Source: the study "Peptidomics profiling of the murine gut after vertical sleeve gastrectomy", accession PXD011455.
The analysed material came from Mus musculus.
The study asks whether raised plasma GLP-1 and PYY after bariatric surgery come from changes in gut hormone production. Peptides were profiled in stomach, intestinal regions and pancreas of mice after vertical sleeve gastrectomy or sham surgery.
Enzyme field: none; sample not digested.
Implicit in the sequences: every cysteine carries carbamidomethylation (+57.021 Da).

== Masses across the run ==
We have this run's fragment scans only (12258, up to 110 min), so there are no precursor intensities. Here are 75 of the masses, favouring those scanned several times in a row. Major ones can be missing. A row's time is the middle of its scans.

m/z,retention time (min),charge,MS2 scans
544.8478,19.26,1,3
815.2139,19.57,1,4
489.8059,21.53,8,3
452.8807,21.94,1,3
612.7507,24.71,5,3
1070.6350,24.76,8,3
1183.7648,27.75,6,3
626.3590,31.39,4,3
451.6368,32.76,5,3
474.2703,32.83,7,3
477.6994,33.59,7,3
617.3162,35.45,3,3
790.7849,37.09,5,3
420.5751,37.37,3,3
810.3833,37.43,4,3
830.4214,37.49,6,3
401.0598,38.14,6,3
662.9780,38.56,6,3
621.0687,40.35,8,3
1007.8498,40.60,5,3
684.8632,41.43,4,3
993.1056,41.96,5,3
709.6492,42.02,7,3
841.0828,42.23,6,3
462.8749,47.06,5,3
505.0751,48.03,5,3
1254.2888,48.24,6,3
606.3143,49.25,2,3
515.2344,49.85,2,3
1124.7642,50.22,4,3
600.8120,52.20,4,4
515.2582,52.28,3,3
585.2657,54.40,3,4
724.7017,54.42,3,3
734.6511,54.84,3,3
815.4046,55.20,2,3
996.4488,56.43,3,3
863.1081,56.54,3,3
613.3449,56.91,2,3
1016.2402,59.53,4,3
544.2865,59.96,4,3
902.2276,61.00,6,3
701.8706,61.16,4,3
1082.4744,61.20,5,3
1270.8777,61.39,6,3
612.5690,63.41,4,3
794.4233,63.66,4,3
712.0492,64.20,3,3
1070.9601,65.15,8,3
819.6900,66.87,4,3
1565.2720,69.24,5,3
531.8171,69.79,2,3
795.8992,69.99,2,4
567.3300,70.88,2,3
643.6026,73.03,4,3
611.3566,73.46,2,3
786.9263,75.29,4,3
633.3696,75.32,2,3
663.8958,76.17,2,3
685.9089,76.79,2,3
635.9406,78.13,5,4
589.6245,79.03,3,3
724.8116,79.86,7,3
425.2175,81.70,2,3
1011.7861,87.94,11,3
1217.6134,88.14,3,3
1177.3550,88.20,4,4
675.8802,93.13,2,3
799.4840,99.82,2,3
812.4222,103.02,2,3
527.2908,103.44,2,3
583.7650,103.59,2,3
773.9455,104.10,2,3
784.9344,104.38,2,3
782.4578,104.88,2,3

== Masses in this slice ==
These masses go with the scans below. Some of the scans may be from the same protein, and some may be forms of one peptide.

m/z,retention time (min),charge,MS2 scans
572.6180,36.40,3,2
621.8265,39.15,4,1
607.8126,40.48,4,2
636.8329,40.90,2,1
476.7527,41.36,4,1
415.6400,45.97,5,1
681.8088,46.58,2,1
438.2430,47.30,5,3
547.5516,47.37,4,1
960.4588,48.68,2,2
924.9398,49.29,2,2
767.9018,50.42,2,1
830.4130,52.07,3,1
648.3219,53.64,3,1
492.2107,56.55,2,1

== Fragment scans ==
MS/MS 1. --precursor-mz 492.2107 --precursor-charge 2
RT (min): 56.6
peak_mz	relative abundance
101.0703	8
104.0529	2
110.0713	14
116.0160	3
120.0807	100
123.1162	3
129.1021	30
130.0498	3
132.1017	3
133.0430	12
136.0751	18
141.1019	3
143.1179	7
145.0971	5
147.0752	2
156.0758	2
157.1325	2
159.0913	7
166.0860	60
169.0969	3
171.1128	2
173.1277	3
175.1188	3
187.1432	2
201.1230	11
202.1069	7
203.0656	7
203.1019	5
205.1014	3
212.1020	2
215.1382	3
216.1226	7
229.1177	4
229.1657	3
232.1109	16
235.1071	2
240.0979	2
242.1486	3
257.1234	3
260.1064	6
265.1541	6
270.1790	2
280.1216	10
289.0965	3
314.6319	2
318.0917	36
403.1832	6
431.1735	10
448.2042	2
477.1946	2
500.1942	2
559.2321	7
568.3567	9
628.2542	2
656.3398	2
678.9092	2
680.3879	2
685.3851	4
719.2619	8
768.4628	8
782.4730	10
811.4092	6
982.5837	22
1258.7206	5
Peaks accounted for:
- y1, 166.0860
- y2, 265.1541
- b2, 203.0656
- b3, 318.0917
- b4, 431.1735
- b5, 559.2321
- b6, 719.2619
- a4, 403.1832
- int(DL-28), 201.1230
- int(DL), 229.1177
- int(CV-28), 232.1109
- int(LQ), 242.1486
- int(CV), 260.1064
- int(QC), 289.0965
- imm Q, 101.0703
- imm F, 120.0807
- imm C(cam), 133.0430
Leading candidate: SDDLQCVF (prob. 0.95)
From: Kallikrein 1-related peptidase b26 (Klk1b26, P36369)

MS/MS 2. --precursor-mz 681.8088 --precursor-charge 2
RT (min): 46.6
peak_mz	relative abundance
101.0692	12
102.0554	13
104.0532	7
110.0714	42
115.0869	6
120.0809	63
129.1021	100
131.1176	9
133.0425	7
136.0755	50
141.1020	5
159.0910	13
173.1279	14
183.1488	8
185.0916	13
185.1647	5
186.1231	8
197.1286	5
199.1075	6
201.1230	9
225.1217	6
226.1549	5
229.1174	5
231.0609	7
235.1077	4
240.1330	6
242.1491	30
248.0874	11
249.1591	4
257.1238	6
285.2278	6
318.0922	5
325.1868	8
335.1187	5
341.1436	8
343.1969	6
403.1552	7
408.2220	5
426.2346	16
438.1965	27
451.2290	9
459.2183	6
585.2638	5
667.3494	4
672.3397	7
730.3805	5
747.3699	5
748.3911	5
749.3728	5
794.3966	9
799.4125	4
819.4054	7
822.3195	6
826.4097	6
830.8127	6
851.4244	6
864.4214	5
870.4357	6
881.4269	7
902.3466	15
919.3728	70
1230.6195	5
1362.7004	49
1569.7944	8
Peaks accounted for:
- y2, 248.0874
- y3, 335.1187
- y8, 822.3195
- y9, 919.3728
- b2, 242.1491
- b3, 343.1969
- b9, 881.4269
- y2-17, 231.0609
- y3-17, 318.0922
- y9-17, 902.3466
- b2-17, 225.1217
- b3-18, 325.1868
- b4-18, 426.2346
- b8-18, 748.3911
- b8-17, 749.3728
- int(PGAD), 341.1436
- int(PPGAD), 438.1965
- int(PPGADF), 585.2638
- imm Q, 101.0692
- imm F, 120.0809
Leading candidate: LQTTPPGADFSND (prob. 0.90)
From: Kallikrein 1-related peptidase b26 (Klk1b26, P36369)

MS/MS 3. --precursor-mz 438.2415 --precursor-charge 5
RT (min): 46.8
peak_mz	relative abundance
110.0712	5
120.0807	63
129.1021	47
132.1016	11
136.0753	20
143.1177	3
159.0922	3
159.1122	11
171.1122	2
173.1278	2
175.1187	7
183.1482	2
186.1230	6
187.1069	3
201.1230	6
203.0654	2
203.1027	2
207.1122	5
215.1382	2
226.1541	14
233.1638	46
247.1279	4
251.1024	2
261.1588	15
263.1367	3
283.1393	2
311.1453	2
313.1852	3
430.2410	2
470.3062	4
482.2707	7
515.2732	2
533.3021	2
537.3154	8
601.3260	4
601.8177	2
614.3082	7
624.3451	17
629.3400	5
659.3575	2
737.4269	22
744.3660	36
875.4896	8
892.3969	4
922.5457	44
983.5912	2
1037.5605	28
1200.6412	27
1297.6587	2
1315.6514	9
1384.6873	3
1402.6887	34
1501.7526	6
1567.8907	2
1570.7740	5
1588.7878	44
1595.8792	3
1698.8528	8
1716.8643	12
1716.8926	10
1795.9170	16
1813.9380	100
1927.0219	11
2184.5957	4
Peaks accounted for:
- y1, 175.1187
- y4, 537.3154
- y5, 624.3451
- y6, 737.4269
- y8, 922.5457
- y9, 1037.5605
- y10, 1200.6412
- y11, 1315.6514
- y12, 1402.6887
- y13, 1501.7526
- y14, 1588.7878
- y15, 1716.8926
- y16, 1813.9380
- y17, 1927.0219
- b2, 261.1588
- y11-18, 1297.6587
- y12-18, 1384.6873
- y14-18, 1570.7740
- y16-18, 1795.9170
- a2, 233.1638
- int(SV-28), 159.1122
- int(LS-28), 173.1278
- int(GK), 186.1230
- int(SV), 187.1069
- int(LS), 201.1230
- int(SD), 203.0654
- int(PK), 226.1541
- int(PKS), 313.1852
- int(PKSVSD), 614.3082
- imm F, 120.0807
- imm Y, 136.0753
Leading candidate: LFLPKSVSDYDGKLSSFKR (prob. 0.99)
From: Protein disulfide-isomerase (P4hb, P09103)

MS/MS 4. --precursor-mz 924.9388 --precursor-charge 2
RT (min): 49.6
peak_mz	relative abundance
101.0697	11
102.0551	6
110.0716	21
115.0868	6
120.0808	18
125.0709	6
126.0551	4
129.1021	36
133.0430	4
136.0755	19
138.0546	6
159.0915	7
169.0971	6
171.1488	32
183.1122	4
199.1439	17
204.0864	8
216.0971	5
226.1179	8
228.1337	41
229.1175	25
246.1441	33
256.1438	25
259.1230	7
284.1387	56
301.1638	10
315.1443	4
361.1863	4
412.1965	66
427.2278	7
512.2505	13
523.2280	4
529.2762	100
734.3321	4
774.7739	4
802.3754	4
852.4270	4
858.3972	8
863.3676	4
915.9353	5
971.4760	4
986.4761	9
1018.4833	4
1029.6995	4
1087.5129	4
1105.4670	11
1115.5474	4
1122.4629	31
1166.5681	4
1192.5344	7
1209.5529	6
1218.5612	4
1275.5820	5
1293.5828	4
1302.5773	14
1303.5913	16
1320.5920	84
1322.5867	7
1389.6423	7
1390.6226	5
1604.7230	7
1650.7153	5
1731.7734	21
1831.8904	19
Peaks accounted for:
- y2, 246.1441
- y4, 529.2762
- y7, 858.3972
- y9, 1115.5474
- y10, 1275.5820
- y11, 1389.6423
- y14, 1650.7153
- b2, 199.1439
- b7, 734.3321
- b8, 863.3676
- b11, 1192.5344
- b12, 1320.5920
- b14^2, 802.3754
- b15, 1731.7734
- y2-18, 228.1337
- y2-17, 229.1175
- y4-17, 512.2505
- b10-18, 1087.5129
- b12-18, 1302.5773
- b12-17, 1303.5913
- a2, 171.1488
- p-18^2, 915.9353
- int(SQ), 216.0971
- int(QP), 226.1179
- int(PW-28), 256.1438
- int(PW), 284.1387
- int(WQ), 315.1443
- int(VGGF), 361.1863
- int(QPW), 412.1965
- imm Q, 101.0697
- imm E, 102.0551
- imm F, 120.0808
- imm C(cam), 133.0430
- imm W, 159.0915
Leading candidate: VVGGFNCEKNSQPWQV (prob. 0.99)
From: Kallikrein 1-related peptidase b26 (Klk1b26, P36369) (or a close relative)

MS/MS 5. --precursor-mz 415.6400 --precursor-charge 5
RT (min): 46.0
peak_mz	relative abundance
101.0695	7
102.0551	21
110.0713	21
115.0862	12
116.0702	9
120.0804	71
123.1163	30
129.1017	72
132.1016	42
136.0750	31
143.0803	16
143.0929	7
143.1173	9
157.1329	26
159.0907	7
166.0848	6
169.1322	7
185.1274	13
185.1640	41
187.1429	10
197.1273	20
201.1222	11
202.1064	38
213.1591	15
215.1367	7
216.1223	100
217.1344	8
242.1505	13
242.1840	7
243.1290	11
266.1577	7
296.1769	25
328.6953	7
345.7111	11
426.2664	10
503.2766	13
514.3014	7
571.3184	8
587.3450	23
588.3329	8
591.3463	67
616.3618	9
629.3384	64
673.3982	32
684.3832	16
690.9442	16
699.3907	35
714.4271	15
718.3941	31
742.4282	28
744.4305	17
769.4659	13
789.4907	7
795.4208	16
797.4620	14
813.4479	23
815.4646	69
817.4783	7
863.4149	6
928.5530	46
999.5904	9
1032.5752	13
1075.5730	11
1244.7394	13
Peaks accounted for:
- y1, 132.1016
- y5, 673.3982
- y6, 744.4305
- y7, 815.4646
- y8, 928.5530
- y9, 999.5904
- y11^2, 629.3384
- b2, 213.1591
- b7, 817.4783
- b9, 1075.5730
- y5-17^2, 328.6953
- a2, 185.1640
- a7, 789.4907
- imm E, 102.0551
- imm H, 110.0713
- imm F, 120.0804
- imm Y, 136.0750
Leading candidate: VLKKSNFEEALAAHKYLL (prob. 0.90)
From: Protein disulfide-isomerase (P4hb, P09103)

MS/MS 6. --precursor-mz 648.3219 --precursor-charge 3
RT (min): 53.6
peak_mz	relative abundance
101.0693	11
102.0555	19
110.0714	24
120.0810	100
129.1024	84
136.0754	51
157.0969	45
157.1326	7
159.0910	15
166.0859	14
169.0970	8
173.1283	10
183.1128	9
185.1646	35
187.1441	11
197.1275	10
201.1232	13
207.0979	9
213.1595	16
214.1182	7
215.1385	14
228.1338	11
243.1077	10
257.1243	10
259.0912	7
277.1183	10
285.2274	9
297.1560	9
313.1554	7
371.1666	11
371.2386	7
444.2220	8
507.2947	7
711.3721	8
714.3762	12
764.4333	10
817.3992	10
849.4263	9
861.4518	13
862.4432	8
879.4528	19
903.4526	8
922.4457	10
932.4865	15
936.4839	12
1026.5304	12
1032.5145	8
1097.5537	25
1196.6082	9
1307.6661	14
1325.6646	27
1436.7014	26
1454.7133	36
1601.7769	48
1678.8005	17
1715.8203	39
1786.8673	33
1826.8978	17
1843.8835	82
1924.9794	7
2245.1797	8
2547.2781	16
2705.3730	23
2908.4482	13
Peaks accounted for:
- y1, 166.0859
- y4, 507.2947
- y6, 764.4333
- y7, 879.4528
- y8, 1026.5304
- y9, 1097.5537
- y10, 1196.6082
- y11, 1325.6646
- y12, 1454.7133
- y13, 1601.7769
- y14, 1715.8203
- y15, 1786.8673
- y16, 1843.8835
- y16^2, 922.4457
- b2, 157.0969
- b3, 228.1338
- b15, 1678.8005
- y7-18, 861.4518
- y7-17, 862.4432
- y11-18, 1307.6661
- y12-18, 1436.7014
- a2, 129.1024
- int(NV), 214.1182
- int(GAN), 243.1077
- int(EE), 259.0912
- int(FE), 277.1183
- int(KKN), 371.2386
- imm E, 102.0555
- imm F, 120.0810
Leading candidate: VGANFEEVAFDEKKNVF (prob. 0.99)
From: Protein disulfide-isomerase (P4hb, P09103)

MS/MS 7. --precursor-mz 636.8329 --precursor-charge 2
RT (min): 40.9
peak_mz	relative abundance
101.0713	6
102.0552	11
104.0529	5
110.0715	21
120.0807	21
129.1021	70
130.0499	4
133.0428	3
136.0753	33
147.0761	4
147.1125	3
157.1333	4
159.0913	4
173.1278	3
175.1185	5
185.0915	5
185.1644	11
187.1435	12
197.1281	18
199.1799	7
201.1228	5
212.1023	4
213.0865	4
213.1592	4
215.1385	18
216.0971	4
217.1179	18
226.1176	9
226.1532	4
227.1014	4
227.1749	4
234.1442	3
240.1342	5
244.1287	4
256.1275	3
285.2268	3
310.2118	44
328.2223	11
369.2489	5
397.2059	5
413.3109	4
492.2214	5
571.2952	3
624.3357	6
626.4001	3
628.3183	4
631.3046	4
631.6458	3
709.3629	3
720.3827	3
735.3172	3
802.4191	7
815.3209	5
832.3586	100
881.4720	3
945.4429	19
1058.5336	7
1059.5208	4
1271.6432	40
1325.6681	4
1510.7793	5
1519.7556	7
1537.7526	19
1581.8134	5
Peaks accounted for:
- y1, 147.1125
- y4, 492.2214
- y7, 832.3586
- y8, 945.4429
- y9, 1058.5336
- b2, 215.1385
- b3, 328.2223
- y1-18, 129.1021
- y2-17, 201.1228
- b2-18, 197.1281
- b3-18, 310.2118
- a2, 187.1435
- p-17^2, 628.3183
- imm E, 102.0552
- imm C(cam), 133.0428
Leading candidate: ITLLPNENCAK (prob. 0.99)
From: Kallikrein 1-related peptidase b26 (Klk1b26, P36369) (or a close relative)

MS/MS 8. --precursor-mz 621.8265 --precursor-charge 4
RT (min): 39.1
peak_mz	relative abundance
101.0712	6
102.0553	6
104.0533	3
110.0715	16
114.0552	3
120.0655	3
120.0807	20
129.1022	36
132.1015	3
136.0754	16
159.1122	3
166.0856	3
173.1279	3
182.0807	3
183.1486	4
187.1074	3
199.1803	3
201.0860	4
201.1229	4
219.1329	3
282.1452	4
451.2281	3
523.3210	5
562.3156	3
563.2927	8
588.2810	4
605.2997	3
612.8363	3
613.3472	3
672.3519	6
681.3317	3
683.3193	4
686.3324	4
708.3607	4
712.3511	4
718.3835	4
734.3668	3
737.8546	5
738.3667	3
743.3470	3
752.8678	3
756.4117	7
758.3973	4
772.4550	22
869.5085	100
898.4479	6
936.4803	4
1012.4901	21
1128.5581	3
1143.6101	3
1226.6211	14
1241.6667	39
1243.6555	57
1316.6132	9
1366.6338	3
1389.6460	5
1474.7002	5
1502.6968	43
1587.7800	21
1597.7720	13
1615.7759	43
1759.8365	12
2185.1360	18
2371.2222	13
Peaks accounted for:
- y1, 132.1015
- y2, 219.1329
- y5, 562.3156
- y7, 772.4550
- y8, 869.5085
- y20, 2185.1360
- y22, 2371.2222
- b1, 114.0552
- b2, 201.0860
- b13^2, 683.3193
- b14, 1502.6968
- b15, 1615.7759
- y2-18, 201.1229
- b3-18, 282.1452
- b14-17^2, 743.3470
- b15-18, 1597.7720
- a14, 1474.7002
- a15, 1587.7800
- int(SV-28), 159.1122
- int(SV), 187.1074
- int(PPLSK), 523.3210
- imm Q, 101.0712
- imm E, 102.0553
- imm H, 110.0715
Leading candidate: (ac)-ASVSTHGNQEKSPHLPPLSKQSL (prob. 0.90)
From: OCIA domain-containing protein 2 (Ociad2, Q9D8W7)

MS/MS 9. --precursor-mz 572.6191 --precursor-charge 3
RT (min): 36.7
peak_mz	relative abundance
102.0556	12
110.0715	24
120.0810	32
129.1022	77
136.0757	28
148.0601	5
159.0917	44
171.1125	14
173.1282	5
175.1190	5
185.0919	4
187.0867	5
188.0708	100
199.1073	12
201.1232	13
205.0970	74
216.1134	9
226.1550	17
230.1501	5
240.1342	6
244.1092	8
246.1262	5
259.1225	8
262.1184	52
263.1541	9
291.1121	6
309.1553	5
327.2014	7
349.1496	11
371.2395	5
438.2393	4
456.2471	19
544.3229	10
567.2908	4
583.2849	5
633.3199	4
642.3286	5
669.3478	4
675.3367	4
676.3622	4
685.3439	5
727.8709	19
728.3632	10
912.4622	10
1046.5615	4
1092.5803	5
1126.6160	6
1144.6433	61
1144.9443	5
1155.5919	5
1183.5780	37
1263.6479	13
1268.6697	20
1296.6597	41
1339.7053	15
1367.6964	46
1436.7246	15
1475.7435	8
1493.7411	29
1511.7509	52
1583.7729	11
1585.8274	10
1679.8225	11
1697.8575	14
Peaks accounted for:
- y1, 205.0970
- y2, 262.1184
- y3, 349.1496
- b2, 199.1073
- b3, 327.2014
- b4, 456.2471
- b11, 1183.5780
- b12, 1296.6597
- b13, 1367.6964
- b14^2, 727.8709
- b15, 1511.7509
- y1-18, 187.0867
- y2-18, 244.1092
- b11-18^2, 583.2849
- b14-18, 1436.7246
- b15-18, 1493.7411
- a2, 171.1125
- a12, 1268.6697
- a13, 1339.7053
- int(PK), 226.1550
- int(TK), 230.1501
- imm E, 102.0556
- imm W, 159.0917
Leading candidate: PTKEPKPGSTCLASGW (prob. 0.95)
From: Kallikrein 1-related peptidase b26 (Klk1b26, P36369)

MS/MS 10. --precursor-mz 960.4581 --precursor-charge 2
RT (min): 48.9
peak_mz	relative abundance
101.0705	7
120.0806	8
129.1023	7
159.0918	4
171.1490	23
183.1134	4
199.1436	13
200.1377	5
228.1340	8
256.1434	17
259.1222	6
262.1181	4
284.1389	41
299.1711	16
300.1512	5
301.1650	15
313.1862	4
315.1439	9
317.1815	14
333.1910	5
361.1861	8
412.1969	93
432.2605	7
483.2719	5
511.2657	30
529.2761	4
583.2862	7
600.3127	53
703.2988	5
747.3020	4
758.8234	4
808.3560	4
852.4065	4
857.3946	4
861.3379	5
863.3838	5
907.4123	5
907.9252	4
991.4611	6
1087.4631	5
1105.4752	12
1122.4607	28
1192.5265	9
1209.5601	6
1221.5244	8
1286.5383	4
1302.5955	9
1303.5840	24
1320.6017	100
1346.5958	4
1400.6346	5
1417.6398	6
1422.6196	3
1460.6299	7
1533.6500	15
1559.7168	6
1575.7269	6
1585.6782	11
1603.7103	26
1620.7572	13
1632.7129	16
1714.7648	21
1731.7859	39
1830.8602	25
Against scan 4, this peptide measures about 71.04 Da heavier. Recurring here: that scan's b2, b8, b11, b12 and b15. Shifted by that mass: that scan's y2 to 317.1815 (y3 here), y4 to 600.3127 (y5 here), y10 to 1346.5958 (y11 here).
Peaks accounted for:
- y3, 317.1815
- y5, 600.3127
- y9^2, 529.2761
- y11, 1346.5958
- y12, 1460.6299
- b2, 199.1436
- b4, 313.1862
- b8, 863.3838
- b9, 991.4611
- b11, 1192.5265
- b12, 1320.6017
- b13, 1417.6398
- b14, 1603.7103
- b15, 1731.7859
- b16, 1830.8602
- y3-18, 299.1711
- y3-17, 300.1512
- y5-17, 583.2862
- b12-18, 1302.5955
- b12-17, 1303.5840
- b13-17, 1400.6346
- b15-17, 1714.7648
- b15-18^2, 857.3946
- b16-17^2, 907.4123
- a2, 171.1490
- a14, 1575.7269
- int(QV-28), 200.1377
- int(QV), 228.1340
- int(PW-28), 256.1434
- int(FN), 262.1181
- int(PW), 284.1389
- int(WQ), 315.1439
- int(VGGF), 361.1861
- int(QPW), 412.1969
- int(PWQV), 511.2657
- imm Q, 101.0705
- imm F, 120.0806
- imm W, 159.0918
Leading candidate: VVGGFNCEKNSQPWQVA (prob. 0.99)
From: Kallikrein 1-related peptidase b26 (Klk1b26, P36369) (or a close relative)

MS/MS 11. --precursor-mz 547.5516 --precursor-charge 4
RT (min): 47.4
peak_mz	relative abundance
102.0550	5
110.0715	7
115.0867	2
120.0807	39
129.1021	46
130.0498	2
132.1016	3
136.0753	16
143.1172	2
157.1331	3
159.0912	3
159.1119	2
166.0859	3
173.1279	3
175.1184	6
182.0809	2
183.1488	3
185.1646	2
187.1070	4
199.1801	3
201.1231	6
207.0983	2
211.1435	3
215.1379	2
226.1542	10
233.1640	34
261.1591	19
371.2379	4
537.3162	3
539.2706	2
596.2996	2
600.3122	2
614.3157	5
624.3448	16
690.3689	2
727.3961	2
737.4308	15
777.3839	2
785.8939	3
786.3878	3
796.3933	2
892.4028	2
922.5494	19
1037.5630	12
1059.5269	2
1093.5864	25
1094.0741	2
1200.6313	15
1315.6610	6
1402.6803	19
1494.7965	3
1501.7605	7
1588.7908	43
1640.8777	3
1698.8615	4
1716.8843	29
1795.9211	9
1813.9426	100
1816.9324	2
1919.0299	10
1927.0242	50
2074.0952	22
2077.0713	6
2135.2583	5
The same neutral mass as scan 3, at another charge. Shared peaks include that scan's y10, y11, y12, y13, y14, y15, y16 and y17.
Peaks accounted for:
- y1, 175.1184
- y4, 537.3162
- y5, 624.3448
- y6, 737.4308
- y8, 922.5494
- y9, 1037.5630
- y10, 1200.6313
- y11, 1315.6610
- y12, 1402.6803
- y13, 1501.7605
- y14, 1588.7908
- y15, 1716.8843
- y16, 1813.9426
- y17, 1927.0242
- y18, 2074.0952
- b2, 261.1591
- y14-18^2, 785.8939
- y14-17^2, 786.3878
- y15-18, 1698.8615
- y16-18, 1795.9211
- a2, 233.1640
- int(SV-28), 159.1119
- int(LS-28), 173.1279
- int(LP-28), 183.1488
- int(SV), 187.1070
- int(LS), 201.1231
- int(LP), 211.1435
- int(PK), 226.1542
- int(PKSVSD), 614.3157
- imm F, 120.0807
- imm Y, 136.0753
Leading candidate: LFLPKSVSDYDGKLSSFKR (prob. 0.99)
From: Protein disulfide-isomerase (P4hb, P09103)

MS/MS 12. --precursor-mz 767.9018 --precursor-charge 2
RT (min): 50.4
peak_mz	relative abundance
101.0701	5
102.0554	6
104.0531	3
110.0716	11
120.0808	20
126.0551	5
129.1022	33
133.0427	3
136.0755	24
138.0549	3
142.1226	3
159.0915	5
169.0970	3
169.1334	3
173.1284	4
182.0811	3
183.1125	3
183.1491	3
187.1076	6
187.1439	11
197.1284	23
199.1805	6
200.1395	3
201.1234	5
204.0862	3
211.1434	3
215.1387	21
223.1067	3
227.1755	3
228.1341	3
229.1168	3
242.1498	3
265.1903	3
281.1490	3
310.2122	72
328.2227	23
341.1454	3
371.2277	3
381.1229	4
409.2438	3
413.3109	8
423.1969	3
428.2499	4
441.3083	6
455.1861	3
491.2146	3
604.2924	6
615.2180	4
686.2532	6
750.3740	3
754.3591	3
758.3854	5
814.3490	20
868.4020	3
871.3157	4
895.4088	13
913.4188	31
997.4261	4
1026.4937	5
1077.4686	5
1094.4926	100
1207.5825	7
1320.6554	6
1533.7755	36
Against scan 7, this peptide measures about 262.14 Da heavier. The peaks in common include that scan's b2 and b3. Shifted by that mass: scan 7's y1 to 409.2438 (y3 here), y4 to 754.3591 (y6 here), y7 to 1094.4926 (y9 here), y8 to 1207.5825 (y10 here), y9 to 1320.6554 (y11 here).
Peaks accounted for:
- y1, 182.0811
- y2, 281.1490
- y3, 409.2438
- y6, 754.3591
- y9, 1094.4926
- y10, 1207.5825
- y10^2, 604.2924
- y11, 1320.6554
- b2, 215.1387
- b3, 328.2227
- b4, 441.3083
- y9-17, 1077.4686
- b2-18, 197.1284
- b3-18, 310.2122
- a2, 187.1439
- a4, 413.3109
- int(LP-28), 183.1491
- int(LL-28), 199.1805
- int(AK), 200.1395
- int(LP), 211.1434
- int(LL), 227.1755
- int(PNE), 341.1454
- int(PNEN), 455.1861
- int(PNENC), 615.2180
- int(PNENCA), 686.2532
- imm E, 102.0554
- imm C(cam), 133.0427
- imm Y, 136.0755
Leading candidate: ITLLPNENCAKVY (prob. 0.99)
From: Kallikrein 1-related peptidase b26 (Klk1b26, P36369) (or a close relative)

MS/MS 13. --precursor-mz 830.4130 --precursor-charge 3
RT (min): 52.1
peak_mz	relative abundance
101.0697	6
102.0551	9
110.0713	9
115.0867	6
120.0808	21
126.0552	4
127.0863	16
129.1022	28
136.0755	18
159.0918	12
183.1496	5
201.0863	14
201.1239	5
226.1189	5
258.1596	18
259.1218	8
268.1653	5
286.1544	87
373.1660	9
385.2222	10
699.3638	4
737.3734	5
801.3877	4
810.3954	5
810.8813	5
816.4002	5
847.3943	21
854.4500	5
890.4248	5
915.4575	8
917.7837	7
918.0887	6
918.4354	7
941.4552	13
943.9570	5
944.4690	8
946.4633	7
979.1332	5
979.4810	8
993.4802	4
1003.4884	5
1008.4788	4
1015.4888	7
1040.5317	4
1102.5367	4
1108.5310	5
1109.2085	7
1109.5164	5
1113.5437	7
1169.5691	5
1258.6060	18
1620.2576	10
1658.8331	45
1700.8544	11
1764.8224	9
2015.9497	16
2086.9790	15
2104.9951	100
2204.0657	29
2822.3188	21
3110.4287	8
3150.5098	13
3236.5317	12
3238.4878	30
Peaks accounted for:
- y9, 1003.4884
- y12, 1258.6060
- y20, 2104.9951
- y21, 2204.0657
- y21^2, 1102.5367
- b2, 286.1544
- b3, 385.2222
- y2-18, 201.0863
- y20-18, 2086.9790
- a2, 258.1596
- int(SL), 201.1239
- imm E, 102.0551
- imm F, 120.0808
- imm W, 159.0918
Leading candidate: VWVPSSKNGFEPASLKEEVGEEA (prob. 0.60) / anything else (prob. 0.40)
From: Myosin-9 (Myh9, Q8VDD5), if the peptide is right

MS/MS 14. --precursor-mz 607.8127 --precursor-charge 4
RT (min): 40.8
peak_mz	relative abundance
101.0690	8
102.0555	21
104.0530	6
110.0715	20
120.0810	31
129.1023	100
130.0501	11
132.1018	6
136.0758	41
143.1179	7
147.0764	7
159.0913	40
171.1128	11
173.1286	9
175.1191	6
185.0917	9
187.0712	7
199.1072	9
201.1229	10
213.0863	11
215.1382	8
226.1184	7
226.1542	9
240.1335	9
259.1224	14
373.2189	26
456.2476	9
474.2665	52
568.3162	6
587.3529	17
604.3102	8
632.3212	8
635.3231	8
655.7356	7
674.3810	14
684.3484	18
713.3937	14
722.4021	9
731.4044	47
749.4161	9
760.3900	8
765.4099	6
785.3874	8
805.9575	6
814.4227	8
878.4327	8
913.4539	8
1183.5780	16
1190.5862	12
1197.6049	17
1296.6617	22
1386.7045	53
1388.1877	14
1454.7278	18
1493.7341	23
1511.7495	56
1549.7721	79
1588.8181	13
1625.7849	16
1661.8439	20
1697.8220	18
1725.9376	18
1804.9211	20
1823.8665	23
Relative to scan 9, the neutral mass is about 712.39 Da heavier. Shared peaks include scan 9's b2, b4, b11, b12 and b15.
Peaks accounted for:
- y1, 175.1191
- y3, 373.2189
- y4, 474.2665
- y5, 587.3529
- y6, 674.3810
- y7, 731.4044
- b2, 199.1072
- b4, 456.2476
- b11, 1183.5780
- b12, 1296.6617
- b13^2, 684.3484
- b14, 1454.7278
- b15, 1511.7495
- b16, 1697.8220
- y7-18, 713.3937
- b15-18, 1493.7341
- b18-18, 1823.8665
- a2, 171.1128
- imm E, 102.0555
- imm W, 159.0913
Leading candidate: PTKEPKPGSTCLASGWGSITPTR (prob. 0.98)
From: Kallikrein 1-related peptidase b26 (Klk1b26, P36369)

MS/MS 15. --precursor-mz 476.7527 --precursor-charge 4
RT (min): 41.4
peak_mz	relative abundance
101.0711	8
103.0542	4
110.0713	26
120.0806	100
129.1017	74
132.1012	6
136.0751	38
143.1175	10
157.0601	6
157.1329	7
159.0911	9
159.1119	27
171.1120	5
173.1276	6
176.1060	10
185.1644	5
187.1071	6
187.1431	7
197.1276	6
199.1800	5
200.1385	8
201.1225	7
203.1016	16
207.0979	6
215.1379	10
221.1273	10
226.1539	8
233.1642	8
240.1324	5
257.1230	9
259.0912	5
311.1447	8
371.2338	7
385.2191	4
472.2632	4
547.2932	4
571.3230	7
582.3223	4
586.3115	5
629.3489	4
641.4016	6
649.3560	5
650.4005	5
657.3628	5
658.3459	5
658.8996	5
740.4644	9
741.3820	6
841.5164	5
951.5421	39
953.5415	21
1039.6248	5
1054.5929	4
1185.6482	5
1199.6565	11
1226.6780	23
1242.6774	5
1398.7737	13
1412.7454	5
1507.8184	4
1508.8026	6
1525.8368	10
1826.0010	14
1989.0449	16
Peaks accounted for:
- y2, 257.1230
- y3, 385.2191
- y7, 741.3820
- y11, 1226.6780
- y12^2, 649.3560
- y13, 1398.7737
- y16^3, 586.3115
- y14-18, 1508.8026
- a2, 221.1273
- imm Q, 101.0711
- imm H, 110.0713
- imm F, 120.0806
Leading candidate: FTEQTAPKIFGGEIKTH (prob. 0.90)
From: Protein disulfide-isomerase (P4hb, P09103)

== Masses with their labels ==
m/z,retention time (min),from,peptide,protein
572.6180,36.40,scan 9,PTKEPKPGSTCLASGW,Klk1b26
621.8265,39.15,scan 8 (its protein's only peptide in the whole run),(ac)-ASVSTHGNQEKSPHLPPLSKQSL,Ociad2 (rests on one peptide)
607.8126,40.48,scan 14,PTKEPKPGSTCLASGWGSITPTR,Klk1b26
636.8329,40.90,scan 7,ITLLPNENCAK,Klk1b26 (or a close relative)
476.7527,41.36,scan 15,FTEQTAPKIFGGEIKTH,P4hb
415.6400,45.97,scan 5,VLKKSNFEEALAAHKYLL,P4hb
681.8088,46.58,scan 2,LQTTPPGADFSND,Klk1b26
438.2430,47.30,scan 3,LFLPKSVSDYDGKLSSFKR,P4hb
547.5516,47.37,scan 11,LFLPKSVSDYDGKLSSFKR,P4hb
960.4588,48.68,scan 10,VVGGFNCEKNSQPWQVA,Klk1b26 (or a close relative)
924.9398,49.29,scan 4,VVGGFNCEKNSQPWQV,Klk1b26 (or a close relative)
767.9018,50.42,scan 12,ITLLPNENCAKVY,Klk1b26 (or a close relative)
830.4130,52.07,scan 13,VWVPSSKNGFEPASLKEEVGEEA (uncertain),"Myh9, if the peptide is right"
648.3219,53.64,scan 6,VGANFEEVAFDEKKNVF,P4hb
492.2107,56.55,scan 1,SDDLQCVF,Klk1b26

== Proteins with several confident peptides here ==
- Scans 1, 2, 4, 7, 9, 10, 12 and 14: 8 peptides of Kallikrein 1-related peptidase b26 (Klk1b26, P36369). These scans cover residues 25-41, 108-120, 142-164 and 168-188 of its 261 residues. 4 of the peptides could also come from a close relative.
- Scans 3, 5, 6, 11 and 15: 4 peptides of Protein disulfide-isomerase (P4hb, P09103). These scans cover residues 30-47, 242-258, 261-279 and 375-391 of its 509 residues.